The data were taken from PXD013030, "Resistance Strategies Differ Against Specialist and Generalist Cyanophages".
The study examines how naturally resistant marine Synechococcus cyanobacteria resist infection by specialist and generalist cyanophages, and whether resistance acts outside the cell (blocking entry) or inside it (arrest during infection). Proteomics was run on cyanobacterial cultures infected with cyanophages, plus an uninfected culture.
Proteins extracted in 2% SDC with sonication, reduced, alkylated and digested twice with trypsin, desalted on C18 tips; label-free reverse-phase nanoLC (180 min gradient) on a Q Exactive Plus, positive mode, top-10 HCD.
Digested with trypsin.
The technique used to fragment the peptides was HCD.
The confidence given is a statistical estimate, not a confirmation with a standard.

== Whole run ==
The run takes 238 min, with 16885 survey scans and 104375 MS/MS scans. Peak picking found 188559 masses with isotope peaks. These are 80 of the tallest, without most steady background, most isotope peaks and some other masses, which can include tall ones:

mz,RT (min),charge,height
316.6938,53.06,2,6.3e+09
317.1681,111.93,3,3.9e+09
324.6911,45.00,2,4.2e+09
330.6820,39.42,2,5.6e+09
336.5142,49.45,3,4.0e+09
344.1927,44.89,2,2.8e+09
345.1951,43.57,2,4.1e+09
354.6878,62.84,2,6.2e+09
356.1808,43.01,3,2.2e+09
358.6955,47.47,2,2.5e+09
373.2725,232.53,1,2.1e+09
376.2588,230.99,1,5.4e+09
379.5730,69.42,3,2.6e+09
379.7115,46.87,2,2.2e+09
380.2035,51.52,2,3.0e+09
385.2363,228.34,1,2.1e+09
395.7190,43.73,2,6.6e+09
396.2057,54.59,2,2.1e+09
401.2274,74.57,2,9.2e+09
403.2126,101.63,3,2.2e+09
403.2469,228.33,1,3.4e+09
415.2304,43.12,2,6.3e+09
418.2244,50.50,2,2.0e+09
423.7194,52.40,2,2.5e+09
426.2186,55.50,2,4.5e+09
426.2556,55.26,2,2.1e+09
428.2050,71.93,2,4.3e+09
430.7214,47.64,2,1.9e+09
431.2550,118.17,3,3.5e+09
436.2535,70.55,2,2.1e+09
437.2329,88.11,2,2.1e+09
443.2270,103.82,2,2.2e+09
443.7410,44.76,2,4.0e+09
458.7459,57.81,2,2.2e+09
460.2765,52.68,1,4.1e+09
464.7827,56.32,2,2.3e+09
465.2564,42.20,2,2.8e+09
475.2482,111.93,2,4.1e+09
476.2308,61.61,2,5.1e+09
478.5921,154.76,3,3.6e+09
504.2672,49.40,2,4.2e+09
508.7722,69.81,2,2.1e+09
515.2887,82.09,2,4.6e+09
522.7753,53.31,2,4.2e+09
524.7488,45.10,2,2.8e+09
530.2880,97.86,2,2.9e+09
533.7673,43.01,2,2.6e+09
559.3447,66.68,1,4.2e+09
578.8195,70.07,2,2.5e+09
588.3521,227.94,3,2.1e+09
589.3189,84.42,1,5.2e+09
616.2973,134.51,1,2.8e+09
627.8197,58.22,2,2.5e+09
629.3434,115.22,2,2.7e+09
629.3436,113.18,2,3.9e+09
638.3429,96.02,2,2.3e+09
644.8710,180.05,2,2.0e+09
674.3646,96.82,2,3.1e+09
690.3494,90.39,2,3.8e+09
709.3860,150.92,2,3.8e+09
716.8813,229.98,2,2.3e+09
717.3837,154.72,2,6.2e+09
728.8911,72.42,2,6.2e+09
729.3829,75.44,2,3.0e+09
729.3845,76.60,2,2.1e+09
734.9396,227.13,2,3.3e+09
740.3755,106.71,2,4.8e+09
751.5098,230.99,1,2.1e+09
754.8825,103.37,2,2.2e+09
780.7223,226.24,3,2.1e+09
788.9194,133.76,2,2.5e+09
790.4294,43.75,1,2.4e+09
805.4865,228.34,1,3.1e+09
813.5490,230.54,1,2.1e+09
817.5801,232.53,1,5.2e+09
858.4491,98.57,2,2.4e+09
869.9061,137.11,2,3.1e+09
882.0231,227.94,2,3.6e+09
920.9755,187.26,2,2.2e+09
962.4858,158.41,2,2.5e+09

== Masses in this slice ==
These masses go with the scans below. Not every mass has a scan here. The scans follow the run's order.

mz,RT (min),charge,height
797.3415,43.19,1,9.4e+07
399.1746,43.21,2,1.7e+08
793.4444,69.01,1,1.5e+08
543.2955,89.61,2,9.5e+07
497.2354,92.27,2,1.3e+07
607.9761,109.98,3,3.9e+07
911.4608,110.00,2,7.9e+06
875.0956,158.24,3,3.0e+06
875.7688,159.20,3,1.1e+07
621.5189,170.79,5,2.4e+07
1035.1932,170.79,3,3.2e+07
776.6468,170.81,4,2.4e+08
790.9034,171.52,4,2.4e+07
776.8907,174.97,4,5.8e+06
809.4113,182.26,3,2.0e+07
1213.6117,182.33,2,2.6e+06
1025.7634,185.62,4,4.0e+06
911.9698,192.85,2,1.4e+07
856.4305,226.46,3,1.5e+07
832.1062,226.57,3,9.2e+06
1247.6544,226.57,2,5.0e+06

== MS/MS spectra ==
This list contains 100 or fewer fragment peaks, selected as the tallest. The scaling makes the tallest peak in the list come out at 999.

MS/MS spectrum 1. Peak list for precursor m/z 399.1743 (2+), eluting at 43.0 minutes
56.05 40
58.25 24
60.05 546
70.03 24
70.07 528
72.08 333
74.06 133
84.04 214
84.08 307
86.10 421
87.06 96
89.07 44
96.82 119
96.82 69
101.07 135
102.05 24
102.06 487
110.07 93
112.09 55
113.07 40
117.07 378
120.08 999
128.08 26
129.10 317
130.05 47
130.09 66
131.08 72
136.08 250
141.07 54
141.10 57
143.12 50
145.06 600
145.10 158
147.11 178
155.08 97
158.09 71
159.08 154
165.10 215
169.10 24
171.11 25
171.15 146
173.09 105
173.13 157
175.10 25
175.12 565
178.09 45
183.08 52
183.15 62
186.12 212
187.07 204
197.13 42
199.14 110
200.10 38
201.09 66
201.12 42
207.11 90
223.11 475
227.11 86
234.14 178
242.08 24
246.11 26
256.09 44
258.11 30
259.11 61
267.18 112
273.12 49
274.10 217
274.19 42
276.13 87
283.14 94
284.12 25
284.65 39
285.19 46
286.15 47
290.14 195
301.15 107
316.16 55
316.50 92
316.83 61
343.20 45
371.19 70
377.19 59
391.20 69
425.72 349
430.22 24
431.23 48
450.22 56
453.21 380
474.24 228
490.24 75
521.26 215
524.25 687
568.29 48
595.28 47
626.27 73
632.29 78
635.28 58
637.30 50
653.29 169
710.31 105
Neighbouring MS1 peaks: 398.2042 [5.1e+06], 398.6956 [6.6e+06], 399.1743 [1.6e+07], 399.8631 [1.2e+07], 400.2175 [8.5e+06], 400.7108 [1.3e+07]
Candidate: SGEAYDR
Match probability: 99%
Fragment annotation:
a1: 60.05
Imm-E-18: 84.04
Imm-E: 102.06
Imm-R-17: 112.09
a2: 117.07
Imm-Y: 136.08
b2: 145.06
y1-17: 158.09
y1: 175.12
a3: 246.11
b3-18: 256.09
y2-17: 273.12
b3: 274.10
y2: 290.14
y3: 453.21
y4: 524.25
y5-18: 635.28
y5: 653.29
y6: 710.31

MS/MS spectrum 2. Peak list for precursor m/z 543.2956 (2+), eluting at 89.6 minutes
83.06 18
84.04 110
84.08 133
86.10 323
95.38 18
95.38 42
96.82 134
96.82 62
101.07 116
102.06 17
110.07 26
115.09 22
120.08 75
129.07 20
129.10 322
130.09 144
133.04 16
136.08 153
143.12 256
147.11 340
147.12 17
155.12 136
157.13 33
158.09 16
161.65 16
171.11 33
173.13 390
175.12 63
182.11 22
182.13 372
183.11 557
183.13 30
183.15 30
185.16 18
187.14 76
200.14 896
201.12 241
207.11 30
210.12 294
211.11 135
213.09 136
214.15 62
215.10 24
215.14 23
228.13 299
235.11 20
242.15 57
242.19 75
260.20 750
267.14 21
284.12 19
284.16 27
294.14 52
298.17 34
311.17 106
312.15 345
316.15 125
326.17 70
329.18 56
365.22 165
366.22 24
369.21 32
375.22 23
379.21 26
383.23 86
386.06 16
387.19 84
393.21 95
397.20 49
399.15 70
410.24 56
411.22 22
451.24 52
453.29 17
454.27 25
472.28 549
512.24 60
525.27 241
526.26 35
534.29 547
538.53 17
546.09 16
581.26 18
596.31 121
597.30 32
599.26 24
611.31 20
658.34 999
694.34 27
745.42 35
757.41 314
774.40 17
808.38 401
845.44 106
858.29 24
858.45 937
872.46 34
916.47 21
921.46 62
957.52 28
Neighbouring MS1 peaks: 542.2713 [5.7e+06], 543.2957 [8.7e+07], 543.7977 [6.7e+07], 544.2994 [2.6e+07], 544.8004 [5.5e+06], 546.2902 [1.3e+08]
Candidate: QVTVDAPDIK
Match probability: 99%
Fragment annotation:
Imm-Q-17: 84.04
Imm-K-17: 84.08
Imm-L/I: 86.10
a1: 101.07
y1-18: 129.10
y1-17: 130.09
y1: 147.11
internal VT-28: 173.13
internal VT-18: 183.11
a2: 200.14
internal VT: 201.12
b2-18: 210.12
b2-17: 211.11
internal PD: 213.09
internal VD: 215.10
b2: 228.13
y2-18: 242.19
y2: 260.20
internal DAP: 284.12
b3-18: 311.17
b3-17: 312.15
internal TVD: 316.15
internal PDI: 326.17
b3: 329.18
y3: 375.22
y7^2: 379.21
internal TVDA: 387.19
internal DAPD: 399.15
b4-18: 410.24
b4-17: 411.22
y4-18: 454.27
y4: 472.28
b5-18: 525.27
parent-18^2: 534.29
b6-18: 596.31
y6: 658.34
b7-17: 694.34
y7: 757.41
b8-18: 808.38
y8: 858.45
b9-18: 921.46
y9: 957.52

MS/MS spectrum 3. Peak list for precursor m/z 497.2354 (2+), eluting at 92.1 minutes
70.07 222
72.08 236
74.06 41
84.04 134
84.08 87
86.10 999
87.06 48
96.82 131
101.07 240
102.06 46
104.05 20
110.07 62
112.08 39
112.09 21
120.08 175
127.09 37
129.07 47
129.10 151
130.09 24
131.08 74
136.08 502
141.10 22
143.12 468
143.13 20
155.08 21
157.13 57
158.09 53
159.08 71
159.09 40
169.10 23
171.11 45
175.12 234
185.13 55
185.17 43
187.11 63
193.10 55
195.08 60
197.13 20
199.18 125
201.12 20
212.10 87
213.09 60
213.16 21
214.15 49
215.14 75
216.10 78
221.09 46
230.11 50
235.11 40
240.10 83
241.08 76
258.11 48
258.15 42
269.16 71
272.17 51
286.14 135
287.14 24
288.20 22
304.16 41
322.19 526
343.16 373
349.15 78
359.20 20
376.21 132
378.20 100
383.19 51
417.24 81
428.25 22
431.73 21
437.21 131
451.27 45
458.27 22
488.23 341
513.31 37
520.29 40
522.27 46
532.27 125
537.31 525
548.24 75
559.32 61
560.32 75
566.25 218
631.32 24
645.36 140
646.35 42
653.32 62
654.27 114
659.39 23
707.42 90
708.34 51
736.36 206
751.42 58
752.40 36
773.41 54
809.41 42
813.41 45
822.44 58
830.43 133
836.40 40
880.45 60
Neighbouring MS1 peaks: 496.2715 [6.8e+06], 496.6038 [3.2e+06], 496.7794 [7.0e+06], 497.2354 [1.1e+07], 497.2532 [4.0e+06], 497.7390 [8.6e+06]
Candidate: QEGLEDFR
Match probability: 99%
Fragment annotation:
Imm-E-18: 84.04
Imm-L/I: 86.10
a1: 101.07
Imm-E: 102.06
Imm-R-17: 112.09
Imm-F: 120.08
y1-17: 158.09
y1: 175.12
a2: 230.11
b2-18: 240.10
b2-17: 241.08
b2: 258.11
a3: 287.14
y2: 322.19
y3: 437.21
parent-18^2: 488.23
y4-18: 548.24
y4: 566.25
b6-18: 654.27
y6: 736.36

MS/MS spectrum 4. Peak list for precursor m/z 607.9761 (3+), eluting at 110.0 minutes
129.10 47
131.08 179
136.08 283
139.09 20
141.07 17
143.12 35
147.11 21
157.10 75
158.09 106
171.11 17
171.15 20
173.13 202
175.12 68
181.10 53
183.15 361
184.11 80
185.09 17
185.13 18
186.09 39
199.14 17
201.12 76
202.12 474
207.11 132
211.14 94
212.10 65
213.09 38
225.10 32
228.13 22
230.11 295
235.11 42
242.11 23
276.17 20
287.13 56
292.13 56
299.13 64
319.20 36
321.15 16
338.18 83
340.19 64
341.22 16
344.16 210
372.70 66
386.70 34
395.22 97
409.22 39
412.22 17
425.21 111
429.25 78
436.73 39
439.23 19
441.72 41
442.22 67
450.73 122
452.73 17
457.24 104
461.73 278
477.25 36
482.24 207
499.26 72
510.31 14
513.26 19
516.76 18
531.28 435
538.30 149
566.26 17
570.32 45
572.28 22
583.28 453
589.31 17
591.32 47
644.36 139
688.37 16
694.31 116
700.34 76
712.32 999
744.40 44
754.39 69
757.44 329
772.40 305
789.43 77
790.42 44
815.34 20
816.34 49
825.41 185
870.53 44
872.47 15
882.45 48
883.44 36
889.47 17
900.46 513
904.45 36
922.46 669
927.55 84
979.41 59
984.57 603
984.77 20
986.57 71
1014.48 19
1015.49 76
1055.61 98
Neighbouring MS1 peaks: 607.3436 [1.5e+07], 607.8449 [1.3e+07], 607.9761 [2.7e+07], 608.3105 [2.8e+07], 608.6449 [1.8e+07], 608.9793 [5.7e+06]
Candidate: TVSHLAYQPIETGSYR
Match probability: 99%
Fragment annotation:
Imm-Y: 136.08
y1-17: 158.09
a2: 173.13
y1: 175.12
internal PI-28: 183.15
internal LA: 185.13
b2: 201.12
internal AY-28: 207.11
internal PI: 211.14
internal SH: 225.10
internal AY: 235.11
internal YQ: 292.13
y2-17: 321.15
y2: 338.18
internal PIE: 340.19
b7^2: 386.70
internal SHLA: 409.22
b4: 425.21
b8-18^2: 441.72
b8-17^2: 442.22
b8^2: 450.73
y8-18^2: 452.73
y8^2: 461.73
y4: 482.24
b9^2: 499.26
a5: 510.31
y9-18^2: 516.76
b5: 538.30
y5-17: 566.26
y5: 583.28
b6-18: 591.32
y6-18: 694.31
y6: 712.32
a7: 744.40
b7-18: 754.39
b7: 772.40
y7: 825.41
a8: 872.47
b8-18: 882.45
b8-17: 883.44
b8: 900.46
y8-18: 904.45
y8: 922.46

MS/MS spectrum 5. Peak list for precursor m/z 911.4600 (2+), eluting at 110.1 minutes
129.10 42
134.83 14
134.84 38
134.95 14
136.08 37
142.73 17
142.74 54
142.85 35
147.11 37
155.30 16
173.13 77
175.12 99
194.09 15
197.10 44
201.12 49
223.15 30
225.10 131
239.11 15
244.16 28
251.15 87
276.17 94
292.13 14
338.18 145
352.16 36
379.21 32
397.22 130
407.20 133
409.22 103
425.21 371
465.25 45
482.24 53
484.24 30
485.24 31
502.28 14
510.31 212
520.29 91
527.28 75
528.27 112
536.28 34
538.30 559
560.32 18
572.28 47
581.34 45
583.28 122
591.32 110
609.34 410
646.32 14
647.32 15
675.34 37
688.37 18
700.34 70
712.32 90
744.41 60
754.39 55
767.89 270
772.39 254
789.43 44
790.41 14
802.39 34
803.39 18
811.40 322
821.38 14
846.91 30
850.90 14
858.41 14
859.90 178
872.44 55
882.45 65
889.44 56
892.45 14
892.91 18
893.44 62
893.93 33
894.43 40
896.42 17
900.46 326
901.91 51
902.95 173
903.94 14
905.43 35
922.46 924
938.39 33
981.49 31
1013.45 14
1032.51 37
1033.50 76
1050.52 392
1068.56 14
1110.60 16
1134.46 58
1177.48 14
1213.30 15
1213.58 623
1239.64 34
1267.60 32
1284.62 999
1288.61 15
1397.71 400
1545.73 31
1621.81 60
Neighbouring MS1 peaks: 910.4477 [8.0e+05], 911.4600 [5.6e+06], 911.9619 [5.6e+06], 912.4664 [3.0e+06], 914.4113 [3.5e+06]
The same neutral mass as scan 4, at another charge and at about the same time. Shared peaks include that scan's b7, b8, y1, y2, y4, y5, y6 and y8.
Candidate: TVSHLAYQPIETGSYR
Match probability: 99%
Fragment annotation:
Imm-Y: 136.08
a2: 173.13
y1: 175.12
internal SH-28: 197.10
b2: 201.12
internal HL-28: 223.15
internal SH: 225.10
internal HL: 251.15
internal YQ: 292.13
y2: 338.18
a4: 397.22
b4-18: 407.20
internal SHLA: 409.22
b4: 425.21
y4: 482.24
a5: 510.31
b5-18: 520.29
b5: 538.30
a6: 581.34
y5: 583.28
b6-18: 591.32
b6: 609.34
y6: 712.32
b7-18: 754.39
y13^2: 767.89
b7: 772.39
y14-18^2: 802.39
y14^2: 811.40
b8-18: 882.45
b8: 900.46
parent-17^2: 902.95
y8-17: 905.43
y8: 922.46
y9-18: 1032.51
y9-17: 1033.50
y9: 1050.52
b10: 1110.60
y10: 1213.58
b11: 1239.64
y11-17: 1267.60
y11: 1284.62
b13: 1397.71
y14: 1621.81

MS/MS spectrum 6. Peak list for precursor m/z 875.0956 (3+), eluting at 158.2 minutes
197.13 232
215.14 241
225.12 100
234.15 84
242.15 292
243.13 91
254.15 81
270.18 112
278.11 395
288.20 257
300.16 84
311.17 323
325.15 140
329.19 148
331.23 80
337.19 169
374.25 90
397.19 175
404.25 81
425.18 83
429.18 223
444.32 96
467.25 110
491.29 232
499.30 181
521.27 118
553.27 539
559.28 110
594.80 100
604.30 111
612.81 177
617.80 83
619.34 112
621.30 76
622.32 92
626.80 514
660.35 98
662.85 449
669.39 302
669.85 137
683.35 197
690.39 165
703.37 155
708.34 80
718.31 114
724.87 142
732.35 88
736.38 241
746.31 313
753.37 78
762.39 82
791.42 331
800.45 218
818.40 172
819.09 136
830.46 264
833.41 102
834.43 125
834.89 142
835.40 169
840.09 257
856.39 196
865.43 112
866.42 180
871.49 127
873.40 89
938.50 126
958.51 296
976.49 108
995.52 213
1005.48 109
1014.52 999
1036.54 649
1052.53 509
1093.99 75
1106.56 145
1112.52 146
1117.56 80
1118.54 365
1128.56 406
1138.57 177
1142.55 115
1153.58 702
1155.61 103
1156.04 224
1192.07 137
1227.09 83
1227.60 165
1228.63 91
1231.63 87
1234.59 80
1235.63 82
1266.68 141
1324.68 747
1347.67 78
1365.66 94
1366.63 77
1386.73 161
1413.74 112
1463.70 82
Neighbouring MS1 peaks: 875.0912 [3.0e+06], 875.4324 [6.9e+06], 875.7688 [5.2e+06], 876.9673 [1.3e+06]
Candidate: GLAASSQNEYKENLC[Carbamidomethyl]SAMGIGIGPR
Match probability: 90%
Fragment annotation:
b3: 242.15
y3: 329.19
y5: 499.30
y7: 669.39
b14^2: 753.37
y8: 800.45
y9: 871.49
y10: 958.51
y20^2: 1112.52
y11: 1118.54
y21^2: 1156.04
y23^2: 1227.09
y12: 1231.63

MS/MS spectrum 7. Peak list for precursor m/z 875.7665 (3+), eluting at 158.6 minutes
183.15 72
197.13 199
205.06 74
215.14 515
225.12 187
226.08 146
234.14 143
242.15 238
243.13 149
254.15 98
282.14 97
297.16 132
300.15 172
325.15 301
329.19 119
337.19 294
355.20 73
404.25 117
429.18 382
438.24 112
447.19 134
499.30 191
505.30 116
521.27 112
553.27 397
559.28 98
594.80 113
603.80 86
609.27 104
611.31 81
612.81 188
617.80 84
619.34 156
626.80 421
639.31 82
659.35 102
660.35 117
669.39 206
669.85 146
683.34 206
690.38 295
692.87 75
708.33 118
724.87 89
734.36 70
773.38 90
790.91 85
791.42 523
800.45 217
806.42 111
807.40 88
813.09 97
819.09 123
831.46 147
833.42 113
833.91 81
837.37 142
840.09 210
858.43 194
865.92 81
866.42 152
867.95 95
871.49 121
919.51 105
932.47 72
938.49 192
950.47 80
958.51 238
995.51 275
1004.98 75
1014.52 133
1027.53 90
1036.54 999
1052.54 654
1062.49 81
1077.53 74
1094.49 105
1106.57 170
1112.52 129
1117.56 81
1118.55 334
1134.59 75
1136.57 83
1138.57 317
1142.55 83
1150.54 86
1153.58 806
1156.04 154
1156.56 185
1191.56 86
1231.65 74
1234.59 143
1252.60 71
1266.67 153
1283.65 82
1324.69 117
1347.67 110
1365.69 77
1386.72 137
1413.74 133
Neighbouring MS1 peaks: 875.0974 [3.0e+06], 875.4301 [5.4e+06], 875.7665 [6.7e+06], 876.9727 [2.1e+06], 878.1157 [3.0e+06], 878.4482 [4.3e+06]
Candidate: GLAASSQNEYKENLC[Carbamidomethyl]SAMGIGIGPR picked at isotope +2
Match probability: 90%
Fragment annotation:
b3: 242.15
y3: 329.19
y5: 499.30
y7: 669.39
y8: 800.45
y9: 871.49
y10: 958.51
y18^2: 1004.98
y20^2: 1112.52
y11: 1118.55
y21^2: 1156.04
y22^2: 1191.56
y12: 1231.65

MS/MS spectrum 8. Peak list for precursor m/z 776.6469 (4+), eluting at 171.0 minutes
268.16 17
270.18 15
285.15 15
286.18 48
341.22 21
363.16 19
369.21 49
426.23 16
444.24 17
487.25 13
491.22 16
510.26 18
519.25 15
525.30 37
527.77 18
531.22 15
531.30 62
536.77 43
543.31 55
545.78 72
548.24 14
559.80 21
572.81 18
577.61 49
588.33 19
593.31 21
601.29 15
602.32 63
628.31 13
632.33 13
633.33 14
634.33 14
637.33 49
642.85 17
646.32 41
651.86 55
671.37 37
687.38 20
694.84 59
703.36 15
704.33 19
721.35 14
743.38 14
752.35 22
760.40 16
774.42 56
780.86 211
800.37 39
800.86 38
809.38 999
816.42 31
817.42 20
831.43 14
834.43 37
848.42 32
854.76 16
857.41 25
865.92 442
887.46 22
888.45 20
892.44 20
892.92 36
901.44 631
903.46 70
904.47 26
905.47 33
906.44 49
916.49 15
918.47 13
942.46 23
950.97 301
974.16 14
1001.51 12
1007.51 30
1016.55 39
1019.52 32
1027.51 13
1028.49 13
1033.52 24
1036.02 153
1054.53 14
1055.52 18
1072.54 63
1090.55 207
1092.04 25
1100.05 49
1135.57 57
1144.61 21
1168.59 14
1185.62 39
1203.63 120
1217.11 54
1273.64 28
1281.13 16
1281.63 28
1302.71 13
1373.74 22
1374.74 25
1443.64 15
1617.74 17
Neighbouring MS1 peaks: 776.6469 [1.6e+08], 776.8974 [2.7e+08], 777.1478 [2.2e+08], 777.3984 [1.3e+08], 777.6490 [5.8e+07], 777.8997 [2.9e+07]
Candidate: ALTTGVQYAQGLVALGGDDEQLEKDNNKR
Match probability: 99%
Fragment annotation:
b3-18: 268.16
internal GLV: 270.18
internal GVQ: 285.15
b3: 286.18
internal GLVA: 341.22
internal QYA: 363.16
b4-18: 369.21
b5-18: 426.23
b5: 444.24
internal QYAQ: 491.22
b6-18: 525.30
y4: 531.30
b6: 543.31
y9^2: 572.81
y15^3: 577.61
y16^3: 601.29
y5-18: 628.31
y10^2: 637.33
y5: 646.32
b7: 671.37
y11^2: 694.84
y12^2: 752.35
y6: 774.42
y13^2: 780.86
y14-18^2: 800.37
y14-17^2: 800.86
y14^2: 809.38
b8-18: 816.42
b8-17: 817.42
b8: 834.43
y15-17^2: 857.41
y15^2: 865.92
b9-17: 888.45
y16-18^2: 892.44
y16-17^2: 892.92
y16^2: 901.44
y7: 903.46
b9: 905.47
y17-17^2: 942.46
y17^2: 950.97
y18^2: 1007.51
y8: 1016.55
y19-17^2: 1027.51
b10: 1033.52
y19^2: 1036.02
b11-18: 1072.54
b11: 1090.55
y20^2: 1100.05
y21^2: 1135.57
y9: 1144.61
b12-18: 1185.62
b12: 1203.63
y22^2: 1217.11
y10: 1273.64
y23^2: 1281.13
y23^2 iso1: 1281.63
b13: 1302.71
b14: 1373.74
b14 iso1: 1374.74
y14: 1617.74

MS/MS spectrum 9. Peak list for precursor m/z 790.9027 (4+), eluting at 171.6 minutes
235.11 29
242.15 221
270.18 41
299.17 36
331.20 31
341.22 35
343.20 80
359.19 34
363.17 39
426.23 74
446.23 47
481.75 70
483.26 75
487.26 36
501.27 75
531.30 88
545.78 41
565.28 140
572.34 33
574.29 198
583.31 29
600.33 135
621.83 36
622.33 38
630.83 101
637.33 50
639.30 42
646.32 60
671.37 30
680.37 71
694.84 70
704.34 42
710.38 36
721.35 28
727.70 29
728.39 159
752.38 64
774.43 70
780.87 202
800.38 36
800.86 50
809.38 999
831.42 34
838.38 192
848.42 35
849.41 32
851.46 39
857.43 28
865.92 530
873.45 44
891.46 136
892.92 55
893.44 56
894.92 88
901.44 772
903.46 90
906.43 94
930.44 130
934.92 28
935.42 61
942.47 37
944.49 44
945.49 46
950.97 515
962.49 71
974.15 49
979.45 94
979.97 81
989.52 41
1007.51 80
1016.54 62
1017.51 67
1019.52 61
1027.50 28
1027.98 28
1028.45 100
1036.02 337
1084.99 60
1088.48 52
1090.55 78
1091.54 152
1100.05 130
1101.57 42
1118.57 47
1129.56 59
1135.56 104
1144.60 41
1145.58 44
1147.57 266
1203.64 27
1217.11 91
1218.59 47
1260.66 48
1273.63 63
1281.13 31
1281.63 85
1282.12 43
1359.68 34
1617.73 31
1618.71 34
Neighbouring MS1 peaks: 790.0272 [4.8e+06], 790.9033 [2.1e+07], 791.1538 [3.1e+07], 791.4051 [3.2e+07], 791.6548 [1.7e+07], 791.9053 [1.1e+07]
Compared with scan 8, this peptide measures about 57.02 Da heavier. Recurring here: that scan's y16^2, y17^2, y18^2, y19^2, y20^2, y21^2, y22^2 and y23^2. Moved by the same mass: that scan's b3 to 343.20, b5 to 501.27, b6 to 600.33, b7 to 728.39, b8 to 891.46.
Candidate: [Carbamidomethyl]-ALTTGVQYAQGLVALGGDDEQLEKDNNKR
Match probability: 60%
Fragment annotation:
internal YA: 235.11
b2: 242.15
internal GLV: 270.18
internal QGL: 299.17
internal GLVA: 341.22
b3: 343.20
internal TTGV: 359.19
internal QYA: 363.17
b4-18: 426.23
b5-18: 483.26
b5: 501.27
y4: 531.30
a6: 572.34
b6: 600.33
y10^2: 637.33
y5: 646.32
y11^2: 694.84
b7-18: 710.38
b7: 728.39
y6: 774.43
y13^2: 780.87
y14-18^2: 800.38
y14-17^2: 800.86
y14^2: 809.38
y15^2: 865.92
b8-18: 873.45
b8: 891.46
y16-17^2: 892.92
y16^2: 901.44
y7: 903.46
b9-18: 944.49
b9-18 iso1: 945.49
y17^2: 950.97
b9: 962.49
y18^2: 1007.51
y8: 1016.54
y19-17^2: 1027.50
y19^2: 1036.02
b10: 1090.55
y20-17^2: 1091.54
y20^2: 1100.05
b11-18: 1129.56
y21^2: 1135.56
y9: 1144.60
b11: 1147.57
y22^2: 1217.11
b12: 1260.66
y23^2: 1281.13
y23^2 iso1: 1281.63
y14: 1617.73

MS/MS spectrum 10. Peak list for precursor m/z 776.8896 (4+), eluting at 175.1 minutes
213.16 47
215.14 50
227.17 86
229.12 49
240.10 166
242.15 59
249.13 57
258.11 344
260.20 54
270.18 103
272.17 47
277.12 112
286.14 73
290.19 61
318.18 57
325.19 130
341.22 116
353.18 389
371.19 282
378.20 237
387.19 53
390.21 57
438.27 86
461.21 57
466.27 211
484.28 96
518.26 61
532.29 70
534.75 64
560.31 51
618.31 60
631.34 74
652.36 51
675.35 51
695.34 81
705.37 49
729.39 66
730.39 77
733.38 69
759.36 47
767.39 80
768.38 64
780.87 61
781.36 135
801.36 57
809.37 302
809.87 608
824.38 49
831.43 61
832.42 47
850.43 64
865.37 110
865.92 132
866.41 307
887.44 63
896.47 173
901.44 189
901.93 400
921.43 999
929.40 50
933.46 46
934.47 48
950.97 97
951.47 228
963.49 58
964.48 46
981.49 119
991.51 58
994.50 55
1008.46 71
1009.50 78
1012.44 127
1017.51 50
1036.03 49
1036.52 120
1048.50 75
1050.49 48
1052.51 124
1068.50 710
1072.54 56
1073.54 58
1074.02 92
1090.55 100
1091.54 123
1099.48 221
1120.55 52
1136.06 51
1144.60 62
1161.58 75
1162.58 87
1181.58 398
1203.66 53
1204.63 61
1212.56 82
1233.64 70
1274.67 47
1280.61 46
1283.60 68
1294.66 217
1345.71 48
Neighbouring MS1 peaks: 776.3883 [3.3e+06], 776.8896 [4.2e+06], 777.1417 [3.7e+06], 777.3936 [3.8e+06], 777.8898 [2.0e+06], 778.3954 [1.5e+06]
Candidate: ALTTGVQYAQGLVALGGDDEQLEKDN[Deamidated]NKR
Match probability: 45%
Alternative assignments: ALTTGVQYAQGLVALGGDDEQLEKDNN[Deamidated]KR - 40%
Fragment annotation, assuming the first:
internal ALG: 242.15
internal GLV: 270.18
internal GLVA: 341.22
internal EQL-18: 353.18
internal EQL: 371.19
y4: 532.29
y11^2: 695.34
y13^2: 781.36
y14-17^2: 801.36
y14^2: 809.87
y15^2: 866.41
y16^2: 901.93
y17^2: 951.47
y8: 1017.51
y19^2: 1036.52
b11-18: 1072.54
b11-17: 1073.54
b11: 1090.55
y20-18^2: 1091.54
y21^2: 1136.06
b12: 1203.66

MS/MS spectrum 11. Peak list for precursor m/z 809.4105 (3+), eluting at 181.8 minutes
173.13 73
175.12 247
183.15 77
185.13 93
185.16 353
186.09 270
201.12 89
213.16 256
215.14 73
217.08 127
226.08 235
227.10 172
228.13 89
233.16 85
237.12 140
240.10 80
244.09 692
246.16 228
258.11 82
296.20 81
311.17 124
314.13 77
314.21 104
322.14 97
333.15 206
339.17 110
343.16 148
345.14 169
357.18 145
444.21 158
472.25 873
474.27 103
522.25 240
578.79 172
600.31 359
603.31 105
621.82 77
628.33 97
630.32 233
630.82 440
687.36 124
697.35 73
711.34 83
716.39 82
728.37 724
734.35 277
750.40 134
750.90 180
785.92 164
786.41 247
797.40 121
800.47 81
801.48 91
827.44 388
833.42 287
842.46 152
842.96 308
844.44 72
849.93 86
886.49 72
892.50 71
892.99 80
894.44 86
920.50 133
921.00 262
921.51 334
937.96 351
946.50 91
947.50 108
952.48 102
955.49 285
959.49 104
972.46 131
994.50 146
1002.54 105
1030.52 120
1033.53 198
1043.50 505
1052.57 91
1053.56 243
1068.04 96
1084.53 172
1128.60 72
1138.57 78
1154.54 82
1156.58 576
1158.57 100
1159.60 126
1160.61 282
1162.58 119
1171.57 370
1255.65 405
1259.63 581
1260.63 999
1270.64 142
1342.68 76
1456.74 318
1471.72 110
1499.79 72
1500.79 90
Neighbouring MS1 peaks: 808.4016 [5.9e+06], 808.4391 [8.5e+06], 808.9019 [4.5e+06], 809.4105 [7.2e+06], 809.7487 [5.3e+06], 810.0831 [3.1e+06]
Candidate: EITDRDLEAIVSEQVQQPEAR
Match probability: 99%
Fragment annotation:
y1: 175.12
a2: 215.14
y2: 246.16
internal EQV-18: 339.17
internal SEQ: 345.14
internal EQV: 357.18
internal VSEQ: 444.21
y4: 472.25
b9^2: 522.25
b10^2: 578.79
y5: 600.31
b11^2: 628.33
y6-17: 711.34
y6: 728.37
y7: 827.44
b15^2: 849.93
y8: 955.49
b8: 972.46
b9: 1043.50
y9: 1084.53
b10-18: 1138.57
y10-17: 1154.54
b10: 1156.58
y10: 1171.57
b11: 1255.65
y11: 1270.64
b12: 1342.68
b13: 1471.72

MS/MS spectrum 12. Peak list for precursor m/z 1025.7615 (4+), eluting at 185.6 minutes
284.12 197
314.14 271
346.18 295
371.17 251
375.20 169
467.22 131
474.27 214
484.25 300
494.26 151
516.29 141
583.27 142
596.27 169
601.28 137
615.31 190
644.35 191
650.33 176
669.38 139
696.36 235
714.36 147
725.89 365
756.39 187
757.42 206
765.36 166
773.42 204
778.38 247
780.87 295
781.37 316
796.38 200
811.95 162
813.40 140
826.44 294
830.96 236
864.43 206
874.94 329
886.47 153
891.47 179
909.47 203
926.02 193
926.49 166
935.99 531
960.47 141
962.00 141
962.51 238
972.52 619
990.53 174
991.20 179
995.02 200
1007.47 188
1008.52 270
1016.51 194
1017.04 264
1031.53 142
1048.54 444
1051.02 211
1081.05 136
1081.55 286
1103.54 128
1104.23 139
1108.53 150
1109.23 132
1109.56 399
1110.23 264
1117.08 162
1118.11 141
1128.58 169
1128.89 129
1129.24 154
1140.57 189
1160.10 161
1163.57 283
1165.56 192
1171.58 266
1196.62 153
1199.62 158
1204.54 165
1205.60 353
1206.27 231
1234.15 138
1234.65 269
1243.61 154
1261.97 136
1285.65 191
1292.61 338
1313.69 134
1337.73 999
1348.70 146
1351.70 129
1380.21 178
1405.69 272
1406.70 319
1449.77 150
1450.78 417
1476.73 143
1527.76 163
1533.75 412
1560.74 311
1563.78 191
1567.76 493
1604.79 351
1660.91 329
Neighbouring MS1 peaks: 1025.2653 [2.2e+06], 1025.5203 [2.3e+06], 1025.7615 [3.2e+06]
Candidate: NQAGLTEATSAELDAGTPHPVIHLLPEQQDVVDLGGTM[Oxidation]R picked at isotope +3
Match probability: 90%
Fragment annotation:
b3: 314.14
b4: 371.17
b5-17: 467.22
b5: 484.25
y6: 650.33
y7: 765.36
y14^2: 780.87
y14^2 iso1: 781.37
y8: 864.43
y20^2: 1117.08
y32^3: 1128.58
y33^3: 1171.58
y22^2: 1234.15
y22^2 iso1: 1234.65
y36^3: 1261.97
y37^3: 1285.65
y25^2: 1348.70
y14: 1560.74
b30^2: 1567.76

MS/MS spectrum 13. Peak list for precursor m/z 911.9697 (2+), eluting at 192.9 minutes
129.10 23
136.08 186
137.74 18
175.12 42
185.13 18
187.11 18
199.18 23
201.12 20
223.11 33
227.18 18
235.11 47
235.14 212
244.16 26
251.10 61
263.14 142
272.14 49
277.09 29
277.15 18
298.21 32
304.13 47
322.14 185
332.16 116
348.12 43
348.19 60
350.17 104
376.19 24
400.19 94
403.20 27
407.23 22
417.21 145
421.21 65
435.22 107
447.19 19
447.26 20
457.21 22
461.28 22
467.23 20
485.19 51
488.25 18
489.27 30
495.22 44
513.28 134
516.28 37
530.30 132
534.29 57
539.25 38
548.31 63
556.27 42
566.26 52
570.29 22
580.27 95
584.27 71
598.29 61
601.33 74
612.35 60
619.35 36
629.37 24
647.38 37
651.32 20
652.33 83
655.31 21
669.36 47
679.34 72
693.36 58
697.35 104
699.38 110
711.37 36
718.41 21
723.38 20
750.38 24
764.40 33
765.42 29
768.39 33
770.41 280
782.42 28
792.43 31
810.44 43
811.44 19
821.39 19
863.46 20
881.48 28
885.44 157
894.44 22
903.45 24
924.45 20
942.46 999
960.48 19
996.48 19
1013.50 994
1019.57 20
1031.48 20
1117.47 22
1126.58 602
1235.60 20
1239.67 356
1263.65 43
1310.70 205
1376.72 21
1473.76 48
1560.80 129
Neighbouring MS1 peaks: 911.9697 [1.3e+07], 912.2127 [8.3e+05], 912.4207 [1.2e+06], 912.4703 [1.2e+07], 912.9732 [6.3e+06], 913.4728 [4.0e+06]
Candidate: no peptide assigned

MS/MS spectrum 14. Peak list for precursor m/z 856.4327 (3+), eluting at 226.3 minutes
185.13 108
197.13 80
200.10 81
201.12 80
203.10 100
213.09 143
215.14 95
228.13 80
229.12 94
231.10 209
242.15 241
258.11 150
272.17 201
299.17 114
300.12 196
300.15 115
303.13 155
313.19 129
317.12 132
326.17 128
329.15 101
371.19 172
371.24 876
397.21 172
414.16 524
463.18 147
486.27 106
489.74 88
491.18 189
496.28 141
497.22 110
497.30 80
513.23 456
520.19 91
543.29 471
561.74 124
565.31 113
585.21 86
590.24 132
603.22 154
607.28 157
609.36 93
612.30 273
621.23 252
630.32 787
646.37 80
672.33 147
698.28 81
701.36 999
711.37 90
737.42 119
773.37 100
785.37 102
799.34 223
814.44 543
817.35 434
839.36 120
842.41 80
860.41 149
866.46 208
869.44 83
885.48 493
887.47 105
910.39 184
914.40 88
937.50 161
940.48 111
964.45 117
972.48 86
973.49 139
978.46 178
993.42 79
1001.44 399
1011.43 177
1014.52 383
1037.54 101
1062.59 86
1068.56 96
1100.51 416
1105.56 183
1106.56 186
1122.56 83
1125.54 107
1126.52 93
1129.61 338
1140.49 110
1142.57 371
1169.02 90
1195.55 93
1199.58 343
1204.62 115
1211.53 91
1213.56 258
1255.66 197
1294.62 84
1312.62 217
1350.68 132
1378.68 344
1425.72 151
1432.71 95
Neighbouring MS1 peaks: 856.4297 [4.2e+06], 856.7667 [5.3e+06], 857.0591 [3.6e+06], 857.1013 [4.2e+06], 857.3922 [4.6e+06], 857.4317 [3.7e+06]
Candidate: TESSDTPVPDLAVLQEAIASGDPVR
Match probability: 99%
Fragment annotation:
internal LA: 185.13
internal PV: 197.13
internal DL-28: 201.12
a2: 203.10
b2-18: 213.09
internal DL: 229.12
b2: 231.10
internal LQ: 242.15
internal QE: 258.11
b3-18: 300.12
internal DLA: 300.15
internal PDL: 326.17
internal QEA: 329.15
internal LQE: 371.19
y3: 371.24
internal PDLA: 397.21
y4: 486.27
b5: 520.19
y5: 543.29
b6-18: 603.22
internal PDLAVL: 609.36
b6: 621.23
y6: 630.32
y7: 701.36
b8-18: 799.34
y8: 814.44
b8: 817.35
y9: 885.48
b9: 914.40
b10-18: 1011.43
y10: 1014.52
y11-17: 1125.54
y11: 1142.57
b12-18: 1195.55
b12: 1213.56
y12: 1255.66
b13-18: 1294.62
b13: 1312.62
b14: 1425.72

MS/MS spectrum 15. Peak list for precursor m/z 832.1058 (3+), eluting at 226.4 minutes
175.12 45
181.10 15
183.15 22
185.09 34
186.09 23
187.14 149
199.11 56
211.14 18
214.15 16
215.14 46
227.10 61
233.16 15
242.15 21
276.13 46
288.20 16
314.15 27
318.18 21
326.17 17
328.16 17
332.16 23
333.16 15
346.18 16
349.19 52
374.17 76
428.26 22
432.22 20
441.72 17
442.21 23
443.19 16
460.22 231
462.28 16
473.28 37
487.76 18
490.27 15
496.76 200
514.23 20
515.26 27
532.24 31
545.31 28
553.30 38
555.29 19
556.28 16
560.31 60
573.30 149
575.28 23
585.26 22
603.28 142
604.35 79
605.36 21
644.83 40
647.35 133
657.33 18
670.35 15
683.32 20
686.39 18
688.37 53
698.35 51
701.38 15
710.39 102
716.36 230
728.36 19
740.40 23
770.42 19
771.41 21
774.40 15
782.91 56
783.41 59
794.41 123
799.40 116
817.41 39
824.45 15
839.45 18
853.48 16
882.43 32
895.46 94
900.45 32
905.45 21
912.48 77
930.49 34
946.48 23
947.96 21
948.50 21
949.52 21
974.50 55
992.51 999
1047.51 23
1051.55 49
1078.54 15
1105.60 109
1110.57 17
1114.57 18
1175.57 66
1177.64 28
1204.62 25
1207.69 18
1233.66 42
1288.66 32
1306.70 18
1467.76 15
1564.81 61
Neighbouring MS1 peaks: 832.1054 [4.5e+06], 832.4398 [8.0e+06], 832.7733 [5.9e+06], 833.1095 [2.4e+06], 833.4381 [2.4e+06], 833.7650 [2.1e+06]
Candidate: TIPEFSAALPSFQLPTFSSGQLR
Match probability: 99%
Fragment annotation:
y1: 175.12
internal PT-18: 181.10
internal IP-28: 183.15
internal PS: 185.09
internal GQ: 186.09
a2: 187.14
internal PT: 199.11
internal IP: 211.14
internal QL-28: 214.15
b2: 215.14
internal PE: 227.10
internal QL: 242.15
internal FQ: 276.13
y2: 288.20
internal PSF-18: 314.15
internal PTF-18: 328.16
internal PSF: 332.16
internal PTF: 346.18
internal PEF: 374.17
internal PSFQ: 460.22
y4: 473.28
y9-18^2: 487.76
y9^2: 496.76
internal PEFSA: 532.24
y10^2: 553.30
y5: 560.31
internal PSFQL: 573.30
internal PEFSAA: 603.28
y6: 647.35
internal PSFQLP: 670.35
b7-18: 728.36
y14-17^2: 774.40
y14^2: 782.91
y14^2 iso1: 783.41
y7: 794.41
b8-18: 799.40
b8: 817.41
y15^2: 839.45
y8: 895.46
b9-18: 912.48
b9: 930.49
y9-18: 974.50
y9: 992.51
y10: 1105.60
b11: 1114.57
y11: 1233.66
y13: 1467.76
y14: 1564.81

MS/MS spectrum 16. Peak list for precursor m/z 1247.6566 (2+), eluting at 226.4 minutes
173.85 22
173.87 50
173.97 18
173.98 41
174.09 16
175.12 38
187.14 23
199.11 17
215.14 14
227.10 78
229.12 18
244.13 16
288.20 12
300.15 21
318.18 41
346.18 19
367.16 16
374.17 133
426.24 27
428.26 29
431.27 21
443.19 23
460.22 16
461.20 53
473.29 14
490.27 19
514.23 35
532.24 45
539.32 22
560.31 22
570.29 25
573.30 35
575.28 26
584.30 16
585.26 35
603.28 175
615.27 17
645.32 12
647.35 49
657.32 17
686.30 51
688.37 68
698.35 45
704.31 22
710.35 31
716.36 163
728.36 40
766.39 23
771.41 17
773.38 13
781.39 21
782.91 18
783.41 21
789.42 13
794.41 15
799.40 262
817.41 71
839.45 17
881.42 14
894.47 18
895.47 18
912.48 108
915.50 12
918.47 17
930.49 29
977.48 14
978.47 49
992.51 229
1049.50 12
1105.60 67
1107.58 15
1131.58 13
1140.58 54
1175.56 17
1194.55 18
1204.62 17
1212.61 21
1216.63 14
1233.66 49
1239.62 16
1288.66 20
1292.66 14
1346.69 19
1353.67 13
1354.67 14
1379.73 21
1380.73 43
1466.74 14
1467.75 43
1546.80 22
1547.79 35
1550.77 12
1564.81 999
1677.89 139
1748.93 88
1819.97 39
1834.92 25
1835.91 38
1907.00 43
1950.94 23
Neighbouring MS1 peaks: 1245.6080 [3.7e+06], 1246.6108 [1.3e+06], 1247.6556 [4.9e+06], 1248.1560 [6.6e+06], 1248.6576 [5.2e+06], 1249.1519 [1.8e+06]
The same neutral mass as scan 15, in a different charge state and at about the same time. The peaks in common include scan 15's y8, y9, y10, y11, y13, y14, y14^2 and y15^2.
Candidate: TIPEFSAALPSFQLPTFSSGQLR
Match probability: 99%
Fragment annotation:
y1: 175.12
a2: 187.14
internal PT: 199.11
b2: 215.14
internal PE: 227.10
y2: 288.20
internal PTF: 346.18
internal PEF: 374.17
internal PSFQ: 460.22
internal PEFS: 461.20
internal PEFSA: 532.24
y5: 560.31
b5-18: 570.29
internal PSFQL: 573.30
internal PEFSAA: 603.28
y6: 647.35
b6-18: 657.32
b7-18: 728.36
y14^2: 782.91
y14^2 iso1: 783.41
y7: 794.41
b8-18: 799.40
b8: 817.41
y15^2: 839.45
y8: 895.47
b9-18: 912.48
b9: 930.49
y9: 992.51
y10: 1105.60
y21-18^2: 1131.58
y21^2: 1140.58
y11-17: 1216.63
y11: 1233.66
y12: 1380.73
y13: 1467.75
y14-18: 1546.80
y14-17: 1547.79
y14: 1564.81
y15: 1677.89
y16: 1748.93
y17: 1819.97
y18: 1907.00

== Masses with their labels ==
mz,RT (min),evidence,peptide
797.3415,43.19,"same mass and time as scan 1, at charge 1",SGEAYDR
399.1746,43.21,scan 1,SGEAYDR
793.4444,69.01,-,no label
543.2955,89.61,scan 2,QVTVDAPDIK
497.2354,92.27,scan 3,QEGLEDFR
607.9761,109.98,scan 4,TVSHLAYQPIETGSYR
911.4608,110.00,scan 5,TVSHLAYQPIETGSYR
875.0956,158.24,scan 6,GLAASSQNEYKENLC[Carbamidomethyl]SAMGIGIGPR
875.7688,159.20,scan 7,GLAASSQNEYKENLC[Carbamidomethyl]SAMGIGIGPR picked at isotope +2
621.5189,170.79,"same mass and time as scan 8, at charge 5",ALTTGVQYAQGLVALGGDDEQLEKDNNKR
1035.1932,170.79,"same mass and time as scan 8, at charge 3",ALTTGVQYAQGLVALGGDDEQLEKDNNKR
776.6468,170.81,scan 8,ALTTGVQYAQGLVALGGDDEQLEKDNNKR
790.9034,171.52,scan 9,[Carbamidomethyl]-ALTTGVQYAQGLVALGGDDEQLEKDNNKR (uncertain)
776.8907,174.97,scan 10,ALTTGVQYAQGLVALGGDDEQLEKDN[Deamidated]NKR (site uncertain)
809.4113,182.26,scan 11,EITDRDLEAIVSEQVQQPEAR
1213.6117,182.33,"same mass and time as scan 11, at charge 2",EITDRDLEAIVSEQVQQPEAR
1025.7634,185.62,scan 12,NQAGLTEATSAELDAGTPHPVIHLLPEQQDVVDLGGTM[Oxidation]R picked at isotope +3
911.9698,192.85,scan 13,no label
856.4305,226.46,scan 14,TESSDTPVPDLAVLQEAIASGDPVR
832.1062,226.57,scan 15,TIPEFSAALPSFQLPTFSSGQLR
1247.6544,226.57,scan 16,TIPEFSAALPSFQLPTFSSGQLR